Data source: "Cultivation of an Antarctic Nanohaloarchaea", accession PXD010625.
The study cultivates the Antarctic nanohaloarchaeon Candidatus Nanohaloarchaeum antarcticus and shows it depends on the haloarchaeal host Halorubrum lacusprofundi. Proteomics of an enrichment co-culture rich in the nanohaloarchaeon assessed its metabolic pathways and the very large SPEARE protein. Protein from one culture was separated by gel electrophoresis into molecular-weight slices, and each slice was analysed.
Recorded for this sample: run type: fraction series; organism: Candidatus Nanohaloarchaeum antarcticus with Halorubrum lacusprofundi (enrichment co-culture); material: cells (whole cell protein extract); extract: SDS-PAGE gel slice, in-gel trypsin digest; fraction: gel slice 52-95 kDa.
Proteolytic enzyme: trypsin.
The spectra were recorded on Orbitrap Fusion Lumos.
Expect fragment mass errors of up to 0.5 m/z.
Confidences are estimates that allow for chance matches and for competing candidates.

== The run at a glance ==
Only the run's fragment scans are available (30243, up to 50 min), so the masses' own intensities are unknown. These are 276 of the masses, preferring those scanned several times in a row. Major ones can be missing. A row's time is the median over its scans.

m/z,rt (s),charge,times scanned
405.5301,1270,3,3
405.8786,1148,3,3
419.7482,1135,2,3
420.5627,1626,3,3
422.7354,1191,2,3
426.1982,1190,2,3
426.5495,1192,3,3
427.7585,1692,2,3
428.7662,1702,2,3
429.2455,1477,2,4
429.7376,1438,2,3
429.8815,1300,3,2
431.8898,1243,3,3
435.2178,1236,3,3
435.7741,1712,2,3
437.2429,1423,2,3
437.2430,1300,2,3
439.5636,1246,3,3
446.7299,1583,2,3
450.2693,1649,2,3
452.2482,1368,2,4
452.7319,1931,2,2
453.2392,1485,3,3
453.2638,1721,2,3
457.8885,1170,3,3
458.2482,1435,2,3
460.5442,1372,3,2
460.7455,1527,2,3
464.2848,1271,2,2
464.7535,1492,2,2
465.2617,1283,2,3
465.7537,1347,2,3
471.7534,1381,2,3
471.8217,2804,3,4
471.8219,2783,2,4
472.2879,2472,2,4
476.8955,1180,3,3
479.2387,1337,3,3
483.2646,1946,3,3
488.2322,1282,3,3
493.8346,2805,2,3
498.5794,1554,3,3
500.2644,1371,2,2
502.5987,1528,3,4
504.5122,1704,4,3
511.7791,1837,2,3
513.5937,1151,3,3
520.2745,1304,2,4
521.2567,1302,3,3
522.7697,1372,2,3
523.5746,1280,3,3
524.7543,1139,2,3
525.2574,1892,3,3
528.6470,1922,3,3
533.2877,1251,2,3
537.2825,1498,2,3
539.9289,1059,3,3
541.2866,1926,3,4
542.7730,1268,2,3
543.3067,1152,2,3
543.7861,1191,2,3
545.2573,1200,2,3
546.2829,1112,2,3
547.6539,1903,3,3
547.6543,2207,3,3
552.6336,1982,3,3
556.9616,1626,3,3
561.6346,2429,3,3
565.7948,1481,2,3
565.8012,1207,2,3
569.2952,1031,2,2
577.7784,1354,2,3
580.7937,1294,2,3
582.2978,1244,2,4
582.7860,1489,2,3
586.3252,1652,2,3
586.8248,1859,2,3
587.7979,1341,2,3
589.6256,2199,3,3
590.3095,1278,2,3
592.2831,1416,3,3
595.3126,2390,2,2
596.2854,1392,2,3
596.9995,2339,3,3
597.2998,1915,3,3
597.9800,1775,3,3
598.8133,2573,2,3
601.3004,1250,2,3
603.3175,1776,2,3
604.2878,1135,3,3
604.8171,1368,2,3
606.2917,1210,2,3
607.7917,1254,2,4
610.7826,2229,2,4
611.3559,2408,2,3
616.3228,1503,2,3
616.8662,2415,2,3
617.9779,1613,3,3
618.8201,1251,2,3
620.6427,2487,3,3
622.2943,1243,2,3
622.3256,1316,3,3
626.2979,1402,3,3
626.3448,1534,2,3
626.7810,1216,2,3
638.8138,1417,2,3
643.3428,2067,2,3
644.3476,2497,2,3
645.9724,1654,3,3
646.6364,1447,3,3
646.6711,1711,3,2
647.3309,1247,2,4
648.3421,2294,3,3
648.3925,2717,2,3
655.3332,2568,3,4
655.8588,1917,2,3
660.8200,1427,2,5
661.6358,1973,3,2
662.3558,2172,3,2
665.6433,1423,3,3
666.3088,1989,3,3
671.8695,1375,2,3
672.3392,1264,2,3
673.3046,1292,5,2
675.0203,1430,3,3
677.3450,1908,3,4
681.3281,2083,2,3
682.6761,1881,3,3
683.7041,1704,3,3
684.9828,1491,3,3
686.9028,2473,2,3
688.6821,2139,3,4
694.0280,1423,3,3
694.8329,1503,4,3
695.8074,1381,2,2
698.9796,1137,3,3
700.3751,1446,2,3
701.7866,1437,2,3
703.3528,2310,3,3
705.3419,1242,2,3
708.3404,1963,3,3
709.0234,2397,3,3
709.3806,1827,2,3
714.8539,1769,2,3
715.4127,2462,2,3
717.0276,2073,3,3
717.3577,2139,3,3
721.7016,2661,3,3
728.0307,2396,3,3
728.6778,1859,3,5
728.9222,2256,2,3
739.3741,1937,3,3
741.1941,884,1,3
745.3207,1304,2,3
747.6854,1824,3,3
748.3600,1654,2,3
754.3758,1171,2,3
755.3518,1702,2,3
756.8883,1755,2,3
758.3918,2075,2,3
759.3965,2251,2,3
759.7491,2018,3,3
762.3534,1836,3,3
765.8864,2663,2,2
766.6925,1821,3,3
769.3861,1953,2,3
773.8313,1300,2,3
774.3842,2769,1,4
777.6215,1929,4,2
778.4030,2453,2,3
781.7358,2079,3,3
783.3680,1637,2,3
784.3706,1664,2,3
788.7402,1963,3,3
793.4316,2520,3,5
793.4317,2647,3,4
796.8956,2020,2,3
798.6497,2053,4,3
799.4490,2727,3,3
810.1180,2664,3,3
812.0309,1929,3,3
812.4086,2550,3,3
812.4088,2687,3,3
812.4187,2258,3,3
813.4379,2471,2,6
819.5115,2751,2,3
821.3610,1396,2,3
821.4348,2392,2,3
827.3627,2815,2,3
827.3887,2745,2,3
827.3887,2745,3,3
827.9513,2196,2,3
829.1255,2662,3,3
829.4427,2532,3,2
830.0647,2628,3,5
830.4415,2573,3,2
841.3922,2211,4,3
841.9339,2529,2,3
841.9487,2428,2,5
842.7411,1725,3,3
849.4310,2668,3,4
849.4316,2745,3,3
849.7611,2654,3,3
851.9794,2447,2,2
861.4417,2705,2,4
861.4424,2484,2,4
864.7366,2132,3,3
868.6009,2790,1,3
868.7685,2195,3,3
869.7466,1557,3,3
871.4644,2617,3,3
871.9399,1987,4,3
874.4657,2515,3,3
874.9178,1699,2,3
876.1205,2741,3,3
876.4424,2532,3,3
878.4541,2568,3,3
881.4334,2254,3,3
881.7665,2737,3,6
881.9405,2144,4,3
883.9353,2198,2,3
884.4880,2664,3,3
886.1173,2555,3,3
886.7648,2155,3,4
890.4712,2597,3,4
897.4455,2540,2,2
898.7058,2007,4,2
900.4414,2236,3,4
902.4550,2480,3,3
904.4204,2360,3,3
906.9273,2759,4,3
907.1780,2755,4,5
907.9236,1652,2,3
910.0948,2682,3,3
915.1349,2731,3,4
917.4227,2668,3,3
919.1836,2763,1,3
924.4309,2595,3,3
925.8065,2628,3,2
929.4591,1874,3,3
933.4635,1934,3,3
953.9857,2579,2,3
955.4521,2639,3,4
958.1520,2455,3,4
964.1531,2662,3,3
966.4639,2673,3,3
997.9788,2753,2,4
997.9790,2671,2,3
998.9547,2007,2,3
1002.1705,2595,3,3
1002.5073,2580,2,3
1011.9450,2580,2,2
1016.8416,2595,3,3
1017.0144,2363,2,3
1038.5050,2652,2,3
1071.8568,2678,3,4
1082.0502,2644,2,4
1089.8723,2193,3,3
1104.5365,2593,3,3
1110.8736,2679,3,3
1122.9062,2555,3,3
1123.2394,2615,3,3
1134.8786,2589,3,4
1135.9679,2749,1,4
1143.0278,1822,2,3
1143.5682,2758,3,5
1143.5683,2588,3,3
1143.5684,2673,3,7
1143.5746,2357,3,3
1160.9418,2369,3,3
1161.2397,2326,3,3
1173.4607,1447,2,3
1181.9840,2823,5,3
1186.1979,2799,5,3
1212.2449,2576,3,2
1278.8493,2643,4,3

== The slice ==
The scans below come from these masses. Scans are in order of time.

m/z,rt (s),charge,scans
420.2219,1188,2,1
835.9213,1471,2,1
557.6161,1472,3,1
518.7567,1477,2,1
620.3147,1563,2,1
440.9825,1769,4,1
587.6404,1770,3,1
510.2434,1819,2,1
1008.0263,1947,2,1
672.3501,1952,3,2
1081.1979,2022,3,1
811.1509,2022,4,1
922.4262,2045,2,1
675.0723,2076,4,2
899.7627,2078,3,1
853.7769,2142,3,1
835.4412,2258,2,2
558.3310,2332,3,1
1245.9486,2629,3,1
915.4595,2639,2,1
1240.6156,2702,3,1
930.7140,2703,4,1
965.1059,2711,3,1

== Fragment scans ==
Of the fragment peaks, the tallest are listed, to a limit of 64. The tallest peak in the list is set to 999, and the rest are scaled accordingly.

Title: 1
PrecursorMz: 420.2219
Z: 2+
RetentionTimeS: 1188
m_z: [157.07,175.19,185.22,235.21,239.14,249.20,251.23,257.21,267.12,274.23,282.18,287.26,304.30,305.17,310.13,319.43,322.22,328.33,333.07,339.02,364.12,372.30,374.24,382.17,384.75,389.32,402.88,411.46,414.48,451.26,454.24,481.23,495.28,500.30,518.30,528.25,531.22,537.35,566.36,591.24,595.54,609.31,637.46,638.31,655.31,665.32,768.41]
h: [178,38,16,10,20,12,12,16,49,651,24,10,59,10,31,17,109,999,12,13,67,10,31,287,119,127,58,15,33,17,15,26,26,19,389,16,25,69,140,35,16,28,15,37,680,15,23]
Matches: {"AIHEDVR": "almost certain, 99%"}
Fragment matches: 328.33 y5++, 655.31 y5, 274.23 y2, 518.30 y4, 157.07 y1-H2O or a2, 566.36 b5, 389.32 y3, 384.75 y6++, 322.22 b3, 304.30 b3-H2O, 175.19 y1, 638.31 y5-NH3, 768.41 y6

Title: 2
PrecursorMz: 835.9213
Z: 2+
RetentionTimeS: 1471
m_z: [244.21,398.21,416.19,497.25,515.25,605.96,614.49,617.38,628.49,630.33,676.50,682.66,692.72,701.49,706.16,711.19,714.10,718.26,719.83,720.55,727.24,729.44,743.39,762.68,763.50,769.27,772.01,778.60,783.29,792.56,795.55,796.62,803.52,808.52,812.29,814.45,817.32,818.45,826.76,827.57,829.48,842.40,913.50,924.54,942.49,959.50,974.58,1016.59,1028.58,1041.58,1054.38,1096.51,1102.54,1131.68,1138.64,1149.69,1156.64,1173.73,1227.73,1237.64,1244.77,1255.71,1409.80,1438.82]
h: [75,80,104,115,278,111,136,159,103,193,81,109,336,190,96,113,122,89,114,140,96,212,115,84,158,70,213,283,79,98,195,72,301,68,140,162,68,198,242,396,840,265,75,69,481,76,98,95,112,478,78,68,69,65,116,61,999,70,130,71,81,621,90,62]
Matches: {"DGDKVDVLPDREANK": "almost certain, 99%"}
Fragment matches: 1156.64 y10, 829.48 y7, 1255.71 y11, 942.49 y8, 1041.58 y9, 692.72 y12++, 778.60 y14++, 515.25 b5, 842.40 b8, 826.76 prec-H2O++, 729.44 b7, 630.33 b6, 814.45 a8, 617.38 y5, 1138.64 y10-H2O, 497.25 b5-H2O, 605.96 b11++, 416.19 b4, 628.49 y11++, 398.21 b4-H2O, 244.21 y2-NH3, 1237.64 y11-H2O, 924.54 y8-H2O

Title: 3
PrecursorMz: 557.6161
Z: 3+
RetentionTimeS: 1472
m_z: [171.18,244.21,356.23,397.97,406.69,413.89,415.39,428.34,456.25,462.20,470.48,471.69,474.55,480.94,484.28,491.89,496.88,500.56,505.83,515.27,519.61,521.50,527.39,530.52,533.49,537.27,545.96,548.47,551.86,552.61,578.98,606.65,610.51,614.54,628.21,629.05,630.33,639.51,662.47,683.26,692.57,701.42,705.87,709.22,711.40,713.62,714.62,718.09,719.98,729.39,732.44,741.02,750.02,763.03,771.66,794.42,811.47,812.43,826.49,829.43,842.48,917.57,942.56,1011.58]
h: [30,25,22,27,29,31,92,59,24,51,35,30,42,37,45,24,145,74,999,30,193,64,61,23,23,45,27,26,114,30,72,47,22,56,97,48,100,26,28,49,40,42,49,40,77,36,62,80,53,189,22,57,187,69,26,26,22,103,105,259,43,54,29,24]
Same neutral mass as scan 2, in a different charge state and at about the same time. Recurring here: that scan's b5, b6, b7, b8, y7, y8, y11++ and y12++.
Matches: {"DGDKVDVLPDREANK": "almost certain, 99%"}
Fragment matches: 829.43 y7, 519.61 y14+++ or b10-NH3++, 729.39 b7, 750.02 y13++, 551.86 prec-H2O+++, 812.43 y7-NH3, 630.33 b6, 628.21 y11++, 415.39 y7++, 578.98 y10++, 763.03 b14++, 521.50 y9++, 705.87 b13++, 842.48 b8, 692.57 y12++, 470.48 b9++, 515.27 b5, 942.56 y8, 732.44 y6

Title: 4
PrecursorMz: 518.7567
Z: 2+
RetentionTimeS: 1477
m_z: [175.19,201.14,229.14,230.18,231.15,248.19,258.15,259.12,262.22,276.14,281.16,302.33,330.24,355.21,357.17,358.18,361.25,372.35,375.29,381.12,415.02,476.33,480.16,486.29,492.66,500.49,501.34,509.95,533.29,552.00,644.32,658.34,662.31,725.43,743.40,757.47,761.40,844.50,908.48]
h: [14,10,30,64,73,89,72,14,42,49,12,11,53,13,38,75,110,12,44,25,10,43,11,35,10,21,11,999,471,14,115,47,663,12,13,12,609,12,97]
Matches: {"QFVEGDVSR": "almost certain, 99%"}
Fragment matches: 509.95 prec-H2O++, 662.31 y6, 761.40 y7, 533.29 y5, 644.32 y6-H2O, 361.25 y3, 908.48 y8, 248.19 a2, 358.18 b3-NH3, 258.15 b2-H2O, 276.14 b2, 658.34 b6-H2O, 375.29 b3, 262.22 y2, 357.17 b3-H2O, 486.29 b4-H2O, 175.19 y1

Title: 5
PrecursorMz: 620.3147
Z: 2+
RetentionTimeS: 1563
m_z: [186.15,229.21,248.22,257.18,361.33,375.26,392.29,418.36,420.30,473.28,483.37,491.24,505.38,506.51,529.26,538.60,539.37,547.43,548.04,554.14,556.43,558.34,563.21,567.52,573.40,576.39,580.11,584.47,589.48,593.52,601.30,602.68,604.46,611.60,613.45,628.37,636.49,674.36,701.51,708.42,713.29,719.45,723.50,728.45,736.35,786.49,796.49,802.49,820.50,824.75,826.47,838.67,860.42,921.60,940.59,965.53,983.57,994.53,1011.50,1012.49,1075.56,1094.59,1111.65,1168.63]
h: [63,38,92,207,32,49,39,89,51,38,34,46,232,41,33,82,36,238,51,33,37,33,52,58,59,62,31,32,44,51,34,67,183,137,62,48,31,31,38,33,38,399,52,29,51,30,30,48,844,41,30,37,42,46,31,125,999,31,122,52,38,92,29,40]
Matches: {"AGQYTDVSGITK": "almost certain, 99%"}
Fragment matches: 983.57 y9, 820.50 y8, 719.45 y7, 547.43 y10-H2O++, 505.38 y5, 257.18 b3, 604.46 y6, 611.60 prec-H2O++, 965.53 y9-H2O, 1094.59 y10-NH3, 248.22 y2, 418.36 y4, 420.30 b4, 802.49 y8-H2O, 506.51 y5 iso1, 1168.63 y11, 392.29 a4, 229.21 a3, 1075.56 b11-H2O, 701.51 y7-H2O, 556.43 y10++, 361.33 y3, 1111.65 y10

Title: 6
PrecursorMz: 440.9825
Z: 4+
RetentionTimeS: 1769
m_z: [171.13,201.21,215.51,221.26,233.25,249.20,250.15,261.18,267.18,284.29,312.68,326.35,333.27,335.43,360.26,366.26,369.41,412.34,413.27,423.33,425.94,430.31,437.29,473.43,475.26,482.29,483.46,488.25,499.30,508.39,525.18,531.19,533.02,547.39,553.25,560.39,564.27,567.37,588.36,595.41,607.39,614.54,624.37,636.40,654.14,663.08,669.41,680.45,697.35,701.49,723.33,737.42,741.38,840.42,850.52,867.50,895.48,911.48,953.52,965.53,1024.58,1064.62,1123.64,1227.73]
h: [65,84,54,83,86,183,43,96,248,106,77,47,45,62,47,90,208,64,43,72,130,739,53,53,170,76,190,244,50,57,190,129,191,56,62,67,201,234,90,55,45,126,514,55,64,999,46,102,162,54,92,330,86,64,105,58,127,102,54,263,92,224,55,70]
Matches: {"AVEHPYVDILGHPTGR": "almost certain, 99%"}
Fragment matches: 663.08 y12++, 430.31 y4, 624.37 y6, 737.42 y7, 965.53 y9, 488.25 y13+++, 567.37 y5, 1064.62 y10, 369.41 y7++, 564.27 y15+++, 533.02 y10++, 483.46 y9++, 697.35 b6, 425.94 y8++, 531.19 y14+++, 614.54 y11++, 284.29 y5++ or y8+++, 850.52 y8, 911.48 b8, 1024.58 b9, 312.68 y6++, 1227.73 y11, 560.39 b10-H2O++, 171.13 b2, 412.34 y4-H2O, 437.29 b4, 669.41 a6, 607.39 y6-NH3, 333.27 y3

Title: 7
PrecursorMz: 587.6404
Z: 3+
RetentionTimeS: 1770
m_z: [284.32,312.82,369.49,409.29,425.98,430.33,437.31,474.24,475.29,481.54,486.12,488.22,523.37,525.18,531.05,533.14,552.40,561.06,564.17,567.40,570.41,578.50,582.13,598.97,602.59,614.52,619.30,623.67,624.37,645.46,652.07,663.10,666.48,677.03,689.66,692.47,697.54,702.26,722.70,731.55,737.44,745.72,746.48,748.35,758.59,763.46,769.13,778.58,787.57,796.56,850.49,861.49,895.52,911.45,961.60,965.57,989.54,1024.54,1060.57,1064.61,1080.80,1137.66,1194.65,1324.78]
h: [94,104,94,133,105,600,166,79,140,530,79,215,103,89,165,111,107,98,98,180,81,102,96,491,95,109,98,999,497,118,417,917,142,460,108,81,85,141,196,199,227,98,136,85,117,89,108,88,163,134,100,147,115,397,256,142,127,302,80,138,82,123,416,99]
The same neutral mass as scan 6, in a different charge state and at about the same time. Recurring here: scan 6's y8, y8++, y9, y10, y10++, y11++, y12++ and y13+++.
Matches: {"AVEHPYVDILGHPTGR": "almost certain, 99%"}
Fragment matches: 663.10 y12++, 430.33 y4, 624.37 y6, 1194.65 b11, 911.45 b8, 1024.54 b9, 737.44 y7, 488.22 y13+++, 731.55 y13++, 567.40 y5, 437.31 b4, 965.57 y9, 666.48 b12++, 1064.61 y10, 409.29 a4, 1137.66 b10, 533.14 y10++, 614.52 y11++, 425.98 y8++, 312.82 y6++, 850.49 y8, 1324.78 y12, 369.49 y7++, 284.32 y5++ or y8+++, 474.24 y9-H2O++

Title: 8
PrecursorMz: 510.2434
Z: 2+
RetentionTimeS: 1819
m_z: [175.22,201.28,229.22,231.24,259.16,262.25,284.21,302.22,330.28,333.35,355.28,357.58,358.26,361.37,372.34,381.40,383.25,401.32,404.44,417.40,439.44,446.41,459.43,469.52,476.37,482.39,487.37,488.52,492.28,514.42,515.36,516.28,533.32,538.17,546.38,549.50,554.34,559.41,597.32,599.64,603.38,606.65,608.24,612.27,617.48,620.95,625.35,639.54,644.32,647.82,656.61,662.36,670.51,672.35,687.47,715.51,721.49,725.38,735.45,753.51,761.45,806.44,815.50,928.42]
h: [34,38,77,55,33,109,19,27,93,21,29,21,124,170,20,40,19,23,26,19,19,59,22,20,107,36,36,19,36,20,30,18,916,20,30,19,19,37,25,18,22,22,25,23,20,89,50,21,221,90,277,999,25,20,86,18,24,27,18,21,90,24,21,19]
Against scan 4, this peptide measures about 17.03 Da lighter. Recurring here: scan 4's y1, y2, y3, y5, y6 and y7. Moved by the same mass: that scan's b2 to 259.16, b3 to 358.26.
Matches: {"[-17.0265]-QFVEGDVSR": "almost certain, 99%"}
Fragment matches: 662.36 y6, 533.32 y5, 644.32 y6-H2O, 361.37 y3, 358.26 b3, 262.25 y2, 476.37 y4, 330.28 a3, 761.45 y7, 231.24 a2, 381.40 y7++, 487.37 b4, 175.22 y1, 259.16 b2, 515.36 y5-H2O

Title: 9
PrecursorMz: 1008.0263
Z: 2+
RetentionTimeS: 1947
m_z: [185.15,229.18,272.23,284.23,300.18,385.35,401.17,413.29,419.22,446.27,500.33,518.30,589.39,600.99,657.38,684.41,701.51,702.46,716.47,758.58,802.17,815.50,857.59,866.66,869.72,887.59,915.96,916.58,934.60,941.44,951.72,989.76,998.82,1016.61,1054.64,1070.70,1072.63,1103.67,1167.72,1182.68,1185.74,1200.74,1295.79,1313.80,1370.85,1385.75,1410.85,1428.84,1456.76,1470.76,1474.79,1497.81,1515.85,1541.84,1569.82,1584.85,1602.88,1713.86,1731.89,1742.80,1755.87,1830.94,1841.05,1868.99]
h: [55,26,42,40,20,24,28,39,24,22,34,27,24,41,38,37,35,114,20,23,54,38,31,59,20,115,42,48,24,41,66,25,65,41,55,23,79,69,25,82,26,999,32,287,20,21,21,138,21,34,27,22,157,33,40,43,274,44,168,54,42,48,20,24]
Matches: {"IAVESSDLPSEGERVWLK": "almost certain, 99%"}
Fragment matches: 1200.74 y10, 1313.80 y11, 1602.88 y14, 1731.89 y15, 1515.85 y13, 1428.84 y12, 887.59 y7, 702.46 b7, 1182.68 y10-H2O, 1103.67 y9, 951.72 y17++, 866.66 y15++, 185.15 b2, 802.17 y14++, 1830.94 y16, 1713.86 y15-H2O, 1584.85 y14-H2O, 915.96 y16++, 1755.87 b16, 1016.61 y8, 600.99 y10++, 284.23 b3, 1569.82 b15, 413.29 b4, 815.50 b8, 657.38 y11++, 684.41 b7-H2O, 701.51 y5, 500.33 b5, 1470.76 b14, 1541.84 a15, 1295.79 y11-H2O, 1185.74 b12, 1167.72 b12-H2O, 385.35 a4, 1868.99 b17, 758.58 y13++, 446.27 y3, 1497.81 y13-H2O, 1410.85 y12-H2O, 1841.05 a17

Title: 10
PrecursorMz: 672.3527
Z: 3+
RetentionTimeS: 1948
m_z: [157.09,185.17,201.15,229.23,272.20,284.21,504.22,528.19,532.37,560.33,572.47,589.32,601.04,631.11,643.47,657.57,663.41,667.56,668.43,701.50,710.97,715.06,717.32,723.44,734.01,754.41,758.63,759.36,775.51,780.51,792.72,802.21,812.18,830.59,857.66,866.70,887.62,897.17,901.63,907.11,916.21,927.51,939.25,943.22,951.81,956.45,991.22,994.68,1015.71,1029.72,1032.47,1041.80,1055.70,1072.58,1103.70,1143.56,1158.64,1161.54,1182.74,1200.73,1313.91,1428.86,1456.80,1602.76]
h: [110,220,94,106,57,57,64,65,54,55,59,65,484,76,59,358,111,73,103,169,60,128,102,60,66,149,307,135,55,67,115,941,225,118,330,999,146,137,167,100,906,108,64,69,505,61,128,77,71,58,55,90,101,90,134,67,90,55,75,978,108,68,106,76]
Same neutral mass as scan 9, at another charge and at about the same time. Shared peaks include scan 9's y11++, y12, y13++, y14, y14++, y15++, y16++ and y17++.
Matches: {"IAVESSDLPSEGERVWLK": "almost certain, 99%"}
Fragment matches: 866.70 y15++, 1200.73 y10, 802.21 y14++, 916.21 y16++, 951.81 y17++, 601.04 y10++, 657.57 y11++, 857.66 y15-H2O++, 758.63 y13++, 185.17 b2, 701.50 y5, 887.62 y7, 1103.70 y9, 715.06 y12++, 830.59 y6, 1313.91 y11, 907.11 y16-H2O++, 1602.76 y14, 1182.74 y10-H2O, 1428.86 y12, 284.21 b3

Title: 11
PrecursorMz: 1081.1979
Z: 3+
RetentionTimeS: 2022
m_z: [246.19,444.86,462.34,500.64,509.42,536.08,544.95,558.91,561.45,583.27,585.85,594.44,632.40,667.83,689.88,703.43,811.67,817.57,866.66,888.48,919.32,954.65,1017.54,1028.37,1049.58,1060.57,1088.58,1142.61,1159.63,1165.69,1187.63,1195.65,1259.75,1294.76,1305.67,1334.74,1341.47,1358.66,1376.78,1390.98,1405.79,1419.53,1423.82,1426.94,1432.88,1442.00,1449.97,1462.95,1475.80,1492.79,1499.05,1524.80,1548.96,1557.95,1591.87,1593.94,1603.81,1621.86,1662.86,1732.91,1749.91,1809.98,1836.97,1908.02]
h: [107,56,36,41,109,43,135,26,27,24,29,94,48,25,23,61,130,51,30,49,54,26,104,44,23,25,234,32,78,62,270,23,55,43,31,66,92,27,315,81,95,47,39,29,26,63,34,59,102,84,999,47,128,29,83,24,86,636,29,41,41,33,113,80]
Matches: {"GREFAAANAEAVFASQPTEEGVREYVTDVK": "almost certain, 99%"}
Fragment matches: 1499.05 b28++, 1621.86 y14, 1376.78 y26++, 1187.63 b12, 1088.58 b11, 544.95 b11++, 811.67 y14++, 1836.97 y16, 509.42 b10++, 246.19 y2, 1017.54 b10, 1475.80 b15-NH3, 1405.79 b14, 594.44 b12++, 1341.47 y25++ or b25++, 1603.81 y14-H2O or b16-NH3, 1492.79 b15, 1390.98 b26++, 1908.02 y17, 1159.63 a12, 1334.74 b13, 1165.69 y10, 703.43 b7, 444.86 b9++, 1259.75 b24++, 817.57 b8, 888.48 b9, 632.40 b6, 1524.80 y13, 1294.76 y11, 1732.91 y15-NH3, 1749.91 y15, 1423.82 y12, 462.34 y4, 1305.67 y24++, 866.66 y15-H2O++, 954.65 y17++, 1060.57 a11, 667.83 b13++

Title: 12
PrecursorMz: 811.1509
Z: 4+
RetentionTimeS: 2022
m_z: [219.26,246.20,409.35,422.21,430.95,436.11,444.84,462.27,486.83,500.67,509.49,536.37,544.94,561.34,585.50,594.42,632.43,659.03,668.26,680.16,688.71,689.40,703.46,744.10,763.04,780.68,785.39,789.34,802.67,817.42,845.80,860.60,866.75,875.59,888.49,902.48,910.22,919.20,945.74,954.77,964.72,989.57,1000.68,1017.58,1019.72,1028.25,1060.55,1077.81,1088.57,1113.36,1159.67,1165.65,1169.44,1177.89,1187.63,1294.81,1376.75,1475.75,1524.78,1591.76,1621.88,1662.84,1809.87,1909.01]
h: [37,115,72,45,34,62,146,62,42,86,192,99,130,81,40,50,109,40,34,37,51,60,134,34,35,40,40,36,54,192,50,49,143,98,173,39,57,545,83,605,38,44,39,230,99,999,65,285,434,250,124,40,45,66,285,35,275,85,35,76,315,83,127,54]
Same neutral mass as scan 11, in a different charge state and at about the same time. The peaks in common include that scan's y2, y4, y10, y11, y13, y14, y17++ and y26++.
Matches: {"GREFAAANAEAVFASQPTEEGVREYVTDVK": "almost certain, 99%"}
Fragment matches: 1028.25 y18++, 954.77 y17++, 919.20 y16++, 1088.57 b11, 1621.88 y14, 1077.81 y19++, 1187.63 b12, 1376.75 y26++, 1113.36 y20++, 1017.58 b10, 509.49 b10++, 817.42 b8, 888.49 b9, 444.84 b9++, 866.75 y15-H2O++, 703.46 b7, 544.94 b11++, 1159.67 a12, 246.20 y2, 632.43 b6, 875.59 y15++, 1475.75 b15-NH3, 945.74 y17-H2O++, 561.34 y5 or b5, 409.35 b8++, 1177.89 y21++, 1060.55 a11, 462.27 y4, 594.42 b12++, 989.57 a10, 1165.65 y10, 763.04 y13++, 1294.81 y11, 1524.78 y13

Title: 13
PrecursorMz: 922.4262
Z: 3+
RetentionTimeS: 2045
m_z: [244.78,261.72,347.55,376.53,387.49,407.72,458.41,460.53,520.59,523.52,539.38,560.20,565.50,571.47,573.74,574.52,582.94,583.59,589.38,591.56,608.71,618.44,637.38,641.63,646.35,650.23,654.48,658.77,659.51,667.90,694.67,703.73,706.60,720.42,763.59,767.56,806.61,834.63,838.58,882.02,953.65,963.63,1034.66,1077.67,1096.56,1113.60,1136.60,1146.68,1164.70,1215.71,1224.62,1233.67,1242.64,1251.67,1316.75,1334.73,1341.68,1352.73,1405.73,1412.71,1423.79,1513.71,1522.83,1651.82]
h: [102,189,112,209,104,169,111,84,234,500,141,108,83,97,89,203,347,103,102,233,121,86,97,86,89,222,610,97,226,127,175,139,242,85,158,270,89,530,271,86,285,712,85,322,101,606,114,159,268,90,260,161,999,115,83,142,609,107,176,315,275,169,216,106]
Matches: {"GLVHIADGAENSSTAVEC[+57.0215]DALMFDNK as its M+1 isotope": "almost certain, 99%"}
Fragment matches: 1242.64 y10, 963.63 b10, 654.48 y5, 1341.68 y11, 1113.60 y9, 834.63 b9, 523.52 y4, 582.94 b12++, 1077.67 b11, 1412.71 y12, 953.65 y8, 1423.79 b15, 838.58 y7, 767.56 y6, 1164.70 b12, 1224.62 y10-H2O, 706.60 b7, 520.59 b5, 591.56 b6, 1522.83 b16, 1513.71 y13, 1146.68 b12-H2O, 763.59 b8, 539.38 b11++, 703.73 b15-H2O++, 1251.67 b13, 1352.73 b14, 1651.82 b17, 1096.56 y9-NH3, 806.61 a9

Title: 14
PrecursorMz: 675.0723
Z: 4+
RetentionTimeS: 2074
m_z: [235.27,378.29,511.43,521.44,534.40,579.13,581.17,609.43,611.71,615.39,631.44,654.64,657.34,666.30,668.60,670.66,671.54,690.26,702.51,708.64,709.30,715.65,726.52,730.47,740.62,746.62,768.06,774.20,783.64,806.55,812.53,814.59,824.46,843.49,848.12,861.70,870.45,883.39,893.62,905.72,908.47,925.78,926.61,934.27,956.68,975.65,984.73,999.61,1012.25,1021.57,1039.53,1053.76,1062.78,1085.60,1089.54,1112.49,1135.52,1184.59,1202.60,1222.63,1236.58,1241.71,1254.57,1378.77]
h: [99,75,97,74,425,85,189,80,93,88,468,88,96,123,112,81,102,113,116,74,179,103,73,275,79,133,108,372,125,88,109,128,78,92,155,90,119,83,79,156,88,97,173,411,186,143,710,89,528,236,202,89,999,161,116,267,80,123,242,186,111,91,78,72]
Matches: {"RVYDPVTGDEDDIHELEVSYAFK": "almost certain, 99%"}
Fragment matches: 984.73 y17++, 631.44 b5, 534.40 b4, 934.27 y16++, 730.47 b6, 1202.60 b21++, 956.68 y8, 1222.63 y10, 1085.60 y9, 905.72 y15++, 848.12 y14++ or y22+++, 975.65 y17-H2O++ or a9, 783.64 y13++, 870.45 b8-H2O, 702.51 a6, 668.60 y11++, 843.49 y7, 615.39 y5, 670.66 prec-H2O++++

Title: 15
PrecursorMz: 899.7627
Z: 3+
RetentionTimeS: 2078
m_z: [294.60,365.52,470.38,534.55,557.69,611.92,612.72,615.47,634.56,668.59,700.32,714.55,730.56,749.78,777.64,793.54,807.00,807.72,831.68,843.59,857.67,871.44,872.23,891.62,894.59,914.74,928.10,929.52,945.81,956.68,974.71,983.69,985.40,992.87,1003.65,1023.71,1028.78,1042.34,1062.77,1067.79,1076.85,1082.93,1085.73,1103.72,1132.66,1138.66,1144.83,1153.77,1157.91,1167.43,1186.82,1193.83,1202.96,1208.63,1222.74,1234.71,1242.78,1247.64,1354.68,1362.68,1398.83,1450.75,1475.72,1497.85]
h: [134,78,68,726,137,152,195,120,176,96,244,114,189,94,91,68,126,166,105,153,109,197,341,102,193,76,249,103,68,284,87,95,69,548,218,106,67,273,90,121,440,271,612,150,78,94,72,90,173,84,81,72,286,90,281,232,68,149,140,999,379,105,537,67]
The same neutral mass as scan 14, in a different charge state and at about the same time. Shared peaks include scan 14's b6, b21++, y5, y7, y8, y9, y10 and y11++.
Matches: {"RVYDPVTGDEDDIHELEVSYAFK": "almost certain, 99%"}
Fragment matches: 1362.68 b12, 534.55 b4, 1085.73 y9, 992.87 b17++, 1475.72 b13, 1076.85 b19-H2O++, 1202.96 b21++, 956.68 y8, 1222.74 y10, 1042.34 b18++, 1082.93 y19++, 928.10 b16++, 1003.65 b9, 730.56 b6, 843.59 y7, 611.92 y10++, 1247.64 b11, 807.00 b14++, 1067.79 y9-H2O, 615.47 y5, 714.55 y6, 831.68 b7, 1450.75 y12, 668.59 y11++, 983.69 b17-H2O++, 1167.43 b20++, 365.52 y3, 1132.66 b10, 1193.83 b21-H2O++

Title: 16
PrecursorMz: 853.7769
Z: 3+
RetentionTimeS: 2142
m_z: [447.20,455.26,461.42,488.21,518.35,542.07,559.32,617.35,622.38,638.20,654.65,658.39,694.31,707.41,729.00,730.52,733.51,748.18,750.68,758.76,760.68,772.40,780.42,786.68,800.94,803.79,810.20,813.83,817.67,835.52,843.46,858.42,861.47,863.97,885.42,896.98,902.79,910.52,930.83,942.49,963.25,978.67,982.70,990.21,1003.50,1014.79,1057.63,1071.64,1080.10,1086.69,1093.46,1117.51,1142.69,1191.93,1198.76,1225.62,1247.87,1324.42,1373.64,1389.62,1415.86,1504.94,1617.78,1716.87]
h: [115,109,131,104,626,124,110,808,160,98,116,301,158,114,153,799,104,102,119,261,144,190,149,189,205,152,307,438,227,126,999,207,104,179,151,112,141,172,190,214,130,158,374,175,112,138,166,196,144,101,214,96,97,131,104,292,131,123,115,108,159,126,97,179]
Matches: {"TC[+57.0215]INDAGVKVSDIDEVILVGGQTR": "almost certain, 98%"}
Fragment matches: 843.46 y8, 617.35 y6, 730.52 y7, 518.35 y5, 658.39 b6-NH3, 942.49 y9 or b9-NH3, 1093.46 y21++, 1071.64 y10, 1716.87 b16, 978.67 y19++, 461.42 y4, 963.25 b18-H2O++, 1373.64 b13, 1617.78 b15, 1142.69 b22++

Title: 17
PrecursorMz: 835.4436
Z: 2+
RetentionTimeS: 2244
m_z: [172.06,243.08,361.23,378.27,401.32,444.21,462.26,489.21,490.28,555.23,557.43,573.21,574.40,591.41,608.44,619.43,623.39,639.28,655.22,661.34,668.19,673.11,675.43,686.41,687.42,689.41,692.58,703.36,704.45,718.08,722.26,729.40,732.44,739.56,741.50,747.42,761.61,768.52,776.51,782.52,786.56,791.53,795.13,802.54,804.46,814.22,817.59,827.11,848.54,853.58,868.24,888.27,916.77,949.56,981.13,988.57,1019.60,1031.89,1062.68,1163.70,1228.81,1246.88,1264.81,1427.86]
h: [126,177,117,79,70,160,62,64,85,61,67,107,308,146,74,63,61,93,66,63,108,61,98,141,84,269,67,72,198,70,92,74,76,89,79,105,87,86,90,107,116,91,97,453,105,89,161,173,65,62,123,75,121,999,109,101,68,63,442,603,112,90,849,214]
Matches: {"GNAYTTLFIDSQIVK": "almost certain, 99%"}
Fragment matches: 949.56 y8, 1264.81 y11, 1163.70 y10, 802.54 y7, 1062.68 y9, 574.40 y5, 689.41 y6, 1427.86 y12, 704.45 b7-NH3, 243.08 b3, 591.41 b6-NH3, 172.06 b2, 490.28 b5-NH3, 378.27 a4, 608.44 b6, 703.36 b7-H2O, 557.43 y5-NH3, 489.21 b5-H2O

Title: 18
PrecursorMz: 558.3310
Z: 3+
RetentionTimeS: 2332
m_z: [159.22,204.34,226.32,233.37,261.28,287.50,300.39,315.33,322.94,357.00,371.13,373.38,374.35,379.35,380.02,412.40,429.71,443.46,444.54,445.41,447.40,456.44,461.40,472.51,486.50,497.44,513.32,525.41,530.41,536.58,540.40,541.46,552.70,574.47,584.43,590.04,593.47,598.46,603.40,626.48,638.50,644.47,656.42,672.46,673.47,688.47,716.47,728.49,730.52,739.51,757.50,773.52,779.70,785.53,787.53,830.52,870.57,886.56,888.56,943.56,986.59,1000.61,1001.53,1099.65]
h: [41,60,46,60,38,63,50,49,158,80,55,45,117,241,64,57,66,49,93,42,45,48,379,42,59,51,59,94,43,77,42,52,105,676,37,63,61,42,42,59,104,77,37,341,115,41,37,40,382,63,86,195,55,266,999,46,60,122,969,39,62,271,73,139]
Matches: unknown

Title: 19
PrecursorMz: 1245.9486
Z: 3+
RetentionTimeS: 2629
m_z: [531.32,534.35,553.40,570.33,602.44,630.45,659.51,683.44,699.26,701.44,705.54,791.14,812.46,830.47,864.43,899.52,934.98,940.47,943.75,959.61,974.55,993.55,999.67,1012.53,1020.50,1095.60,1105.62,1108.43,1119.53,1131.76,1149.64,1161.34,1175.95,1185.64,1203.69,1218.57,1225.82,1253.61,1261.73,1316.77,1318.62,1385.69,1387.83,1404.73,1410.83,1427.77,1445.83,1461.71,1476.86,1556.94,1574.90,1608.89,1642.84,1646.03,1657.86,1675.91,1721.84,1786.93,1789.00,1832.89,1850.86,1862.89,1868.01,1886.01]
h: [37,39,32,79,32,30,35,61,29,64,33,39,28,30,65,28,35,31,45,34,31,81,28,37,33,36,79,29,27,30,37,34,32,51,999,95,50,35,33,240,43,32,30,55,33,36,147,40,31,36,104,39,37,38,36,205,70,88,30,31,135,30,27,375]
Matches: {"GLDDDDAKQM[+15.9949]IVSGFIEPITEELPIEYAVELNR": "almost certain, 99%"}
Fragment matches: 1203.69 y10, 1886.01 y16, 1316.77 y11, 1675.91 y14, 1445.83 y12, 1850.86 b17, 1574.90 y13, 1218.57 b11, 993.55 y8, 1105.62 b10, 1721.84 b16, 864.43 y7, 701.44 y6, 683.44 y6-H2O, 1404.73 b13, 1185.64 y10-H2O, 943.75 y16++, 1461.71 b14, 1608.89 b15, 531.32 y4, 1657.86 y14-H2O, 602.44 y10++, 553.40 b10++, 1832.89 b17-H2O, 940.47 b9-H2O, 974.55 b18++, 1789.00 y15, 630.45 y5, 830.47 b8, 812.46 b8-H2O, 1868.01 y16-H2O

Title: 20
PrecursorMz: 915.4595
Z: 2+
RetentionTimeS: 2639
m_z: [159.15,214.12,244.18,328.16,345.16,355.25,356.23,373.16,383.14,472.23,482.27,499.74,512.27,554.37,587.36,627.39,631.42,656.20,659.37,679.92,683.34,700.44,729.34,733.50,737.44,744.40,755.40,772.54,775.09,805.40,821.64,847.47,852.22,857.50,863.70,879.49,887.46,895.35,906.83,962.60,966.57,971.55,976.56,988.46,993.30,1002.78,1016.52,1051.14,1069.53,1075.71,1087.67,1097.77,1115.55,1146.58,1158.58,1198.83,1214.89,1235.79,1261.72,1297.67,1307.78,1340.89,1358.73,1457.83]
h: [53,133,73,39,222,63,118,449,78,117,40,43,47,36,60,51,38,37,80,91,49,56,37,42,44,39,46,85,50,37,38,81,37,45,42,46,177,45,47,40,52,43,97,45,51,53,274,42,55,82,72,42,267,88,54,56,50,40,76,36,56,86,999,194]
Matches: {"WWVPDAVEFIDEVPK": "almost certain, 99%"}
Fragment matches: 1358.73 y12, 373.16 b2, 345.16 a2, 1457.83 y13, 356.23 b2-NH3, 472.23 y4 or b3, 976.56 y8, 679.92 y12++, 1146.58 y10, 1075.71 y9, 847.47 y7, 1261.72 y11, 244.18 y2, 355.25 b2-H2O, 587.36 y5, 700.44 y6, 683.34 y6-NH3, 755.40 b6, 737.44 b6-H2O, 631.42 y11++

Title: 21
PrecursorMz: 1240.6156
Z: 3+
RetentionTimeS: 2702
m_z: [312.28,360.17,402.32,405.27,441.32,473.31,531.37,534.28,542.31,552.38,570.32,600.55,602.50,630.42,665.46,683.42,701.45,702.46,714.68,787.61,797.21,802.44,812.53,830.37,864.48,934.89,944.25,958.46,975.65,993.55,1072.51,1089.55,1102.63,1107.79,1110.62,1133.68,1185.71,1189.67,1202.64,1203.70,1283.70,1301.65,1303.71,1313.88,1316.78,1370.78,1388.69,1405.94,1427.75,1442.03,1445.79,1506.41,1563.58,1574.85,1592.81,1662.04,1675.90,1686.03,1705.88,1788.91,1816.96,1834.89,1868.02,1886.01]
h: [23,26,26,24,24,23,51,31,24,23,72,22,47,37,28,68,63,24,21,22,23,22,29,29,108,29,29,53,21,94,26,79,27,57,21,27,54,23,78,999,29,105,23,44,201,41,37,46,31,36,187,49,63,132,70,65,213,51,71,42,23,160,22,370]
Against scan 19, the neutral mass is about 16.00 Da lighter. The peaks in common include scan 19's y7, y8, y10, y11, y13, y14, y15 and y16. Shifted by that mass: that scan's b10 to 1089.55, b13 to 1388.69, b15 to 1592.81, b16 to 1705.88, b17 to 1834.89.
Matches: {"GLDDDDAKQMIVSGFIEPITEELPIEYAVELNR": "almost certain, 99%"}
Fragment matches: 1203.70 y10, 1886.01 y16, 1675.90 y14, 1316.78 y11, 1834.89 b17, 1574.85 y13, 864.48 y7, 1301.65 b12, 993.55 y8, 1089.55 b10, 1705.88 b16, 1592.81 b15, 683.42 y6-H2O, 701.45 y6, 958.46 b9, 531.37 y4, 1788.91 y15, 1388.69 b13, 630.42 y5, 1283.70 b12-H2O, 830.37 b8, 1072.51 b10-NH3, 402.32 y3, 1816.96 b17-H2O, 1868.02 y16-H2O, 802.44 a8

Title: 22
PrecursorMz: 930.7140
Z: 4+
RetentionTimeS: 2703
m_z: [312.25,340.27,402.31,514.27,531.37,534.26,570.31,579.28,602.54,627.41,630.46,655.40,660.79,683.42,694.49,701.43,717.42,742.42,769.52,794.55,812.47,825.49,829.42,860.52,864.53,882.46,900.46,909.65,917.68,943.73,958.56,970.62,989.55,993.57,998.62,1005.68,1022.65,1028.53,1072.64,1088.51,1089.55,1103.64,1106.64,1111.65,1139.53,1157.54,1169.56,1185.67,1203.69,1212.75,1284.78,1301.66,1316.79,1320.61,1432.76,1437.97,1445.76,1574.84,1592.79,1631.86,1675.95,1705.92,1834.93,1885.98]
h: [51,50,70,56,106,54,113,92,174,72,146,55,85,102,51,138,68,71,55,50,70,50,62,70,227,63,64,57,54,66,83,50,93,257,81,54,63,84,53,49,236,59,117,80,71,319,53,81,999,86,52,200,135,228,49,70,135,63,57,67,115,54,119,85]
Same neutral mass as scan 21, in a different charge state and at about the same time. Recurring here: that scan's y6, y7, y8, y10, y11, y13, y14 and y16.
Matches: {"GLDDDDAKQMIVSGFIEPITEELPIEYAVELNR": "almost certain, 99%"}
Fragment matches: 1203.69 y10, 1157.54 y20-H2O++, 993.57 y8, 1089.55 b10, 864.53 y7, 1301.66 b12, 602.54 y10++, 630.46 y5, 701.43 y6, 1445.76 b14 or y12, 1316.79 y11, 1834.93 b17, 1106.64 y9, 1675.95 y14, 531.37 y4, 683.42 y6-H2O, 1885.98 y16, 958.56 b9, 1185.67 y10-H2O or b11-NH3, 812.47 b8-H2O, 402.31 y3, 943.73 y16++, 1574.84 y13, 1592.79 b15, 514.27 y4-NH3, 1705.92 b16

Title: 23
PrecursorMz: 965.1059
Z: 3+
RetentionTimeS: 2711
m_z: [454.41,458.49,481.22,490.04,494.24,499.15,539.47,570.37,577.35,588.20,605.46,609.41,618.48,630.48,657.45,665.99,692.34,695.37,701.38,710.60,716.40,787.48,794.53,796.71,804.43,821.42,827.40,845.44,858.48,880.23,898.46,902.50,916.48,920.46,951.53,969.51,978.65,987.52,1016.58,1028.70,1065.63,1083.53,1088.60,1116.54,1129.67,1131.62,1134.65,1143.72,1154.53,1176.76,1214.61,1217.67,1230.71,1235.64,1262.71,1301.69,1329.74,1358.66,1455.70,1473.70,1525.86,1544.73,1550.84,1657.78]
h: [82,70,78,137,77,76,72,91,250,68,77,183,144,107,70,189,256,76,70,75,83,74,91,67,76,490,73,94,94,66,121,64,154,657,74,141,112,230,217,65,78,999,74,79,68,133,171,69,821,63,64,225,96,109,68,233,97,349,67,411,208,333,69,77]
Matches: {"EAGSTAAQEAAFTLADGFAYVEDC[+57.0215]LER as its M+1 isotope": "almost certain, 99%"}
Fragment matches: 1083.53 y8, 1154.53 y9, 920.46 y7, 821.42 y6, 1473.70 y12, 1358.66 y11, 1544.73 y13, 692.34 y5, 577.35 y4, 1301.69 y10, 987.52 b11, 1217.67 b13-H2O, 665.99 b14-H2O++, 609.41 b13-H2O++, 1134.65 b12, 916.48 b10, 618.48 b13++, 969.51 b11-H2O, 898.46 b10-H2O, 1235.64 b13, 845.44 b9, 570.37 b7-H2O, 716.40 b8, 1116.54 b12-H2O, 1065.63 y8-H2O, 1657.78 y14, 804.43 y6-NH3, 710.60 b15++, 787.48 b17-H2O++, 827.40 b9-H2O, 701.38 b15-H2O++, 588.20 b7, 1455.70 y12-H2O, 796.71 b17++, 880.23 y15++, 902.50 y7-H2O

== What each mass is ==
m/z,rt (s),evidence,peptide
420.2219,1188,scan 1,AIHEDVR
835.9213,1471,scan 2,DGDKVDVLPDREANK
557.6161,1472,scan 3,DGDKVDVLPDREANK
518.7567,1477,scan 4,QFVEGDVSR
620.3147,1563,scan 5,AGQYTDVSGITK
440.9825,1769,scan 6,AVEHPYVDILGHPTGR
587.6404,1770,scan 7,AVEHPYVDILGHPTGR
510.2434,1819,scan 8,[-17.0265]-QFVEGDVSR
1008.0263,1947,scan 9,IAVESSDLPSEGERVWLK
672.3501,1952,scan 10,IAVESSDLPSEGERVWLK
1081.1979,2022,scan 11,GREFAAANAEAVFASQPTEEGVREYVTDVK
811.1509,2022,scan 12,GREFAAANAEAVFASQPTEEGVREYVTDVK
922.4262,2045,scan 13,GLVHIADGAENSSTAVEC[+57.0215]DALMFDNK as its M+1 isotope
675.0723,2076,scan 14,RVYDPVTGDEDDIHELEVSYAFK
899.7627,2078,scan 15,RVYDPVTGDEDDIHELEVSYAFK
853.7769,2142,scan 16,TC[+57.0215]INDAGVKVSDIDEVILVGGQTR
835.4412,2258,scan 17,GNAYTTLFIDSQIVK
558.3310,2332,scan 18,unknown
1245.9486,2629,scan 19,GLDDDDAKQM[+15.9949]IVSGFIEPITEELPIEYAVELNR
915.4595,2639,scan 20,WWVPDAVEFIDEVPK
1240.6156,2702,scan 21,GLDDDDAKQMIVSGFIEPITEELPIEYAVELNR
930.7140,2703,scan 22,GLDDDDAKQMIVSGFIEPITEELPIEYAVELNR
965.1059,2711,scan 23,EAGSTAAQEAAFTLADGFAYVEDC[+57.0215]LER as its M+1 isotope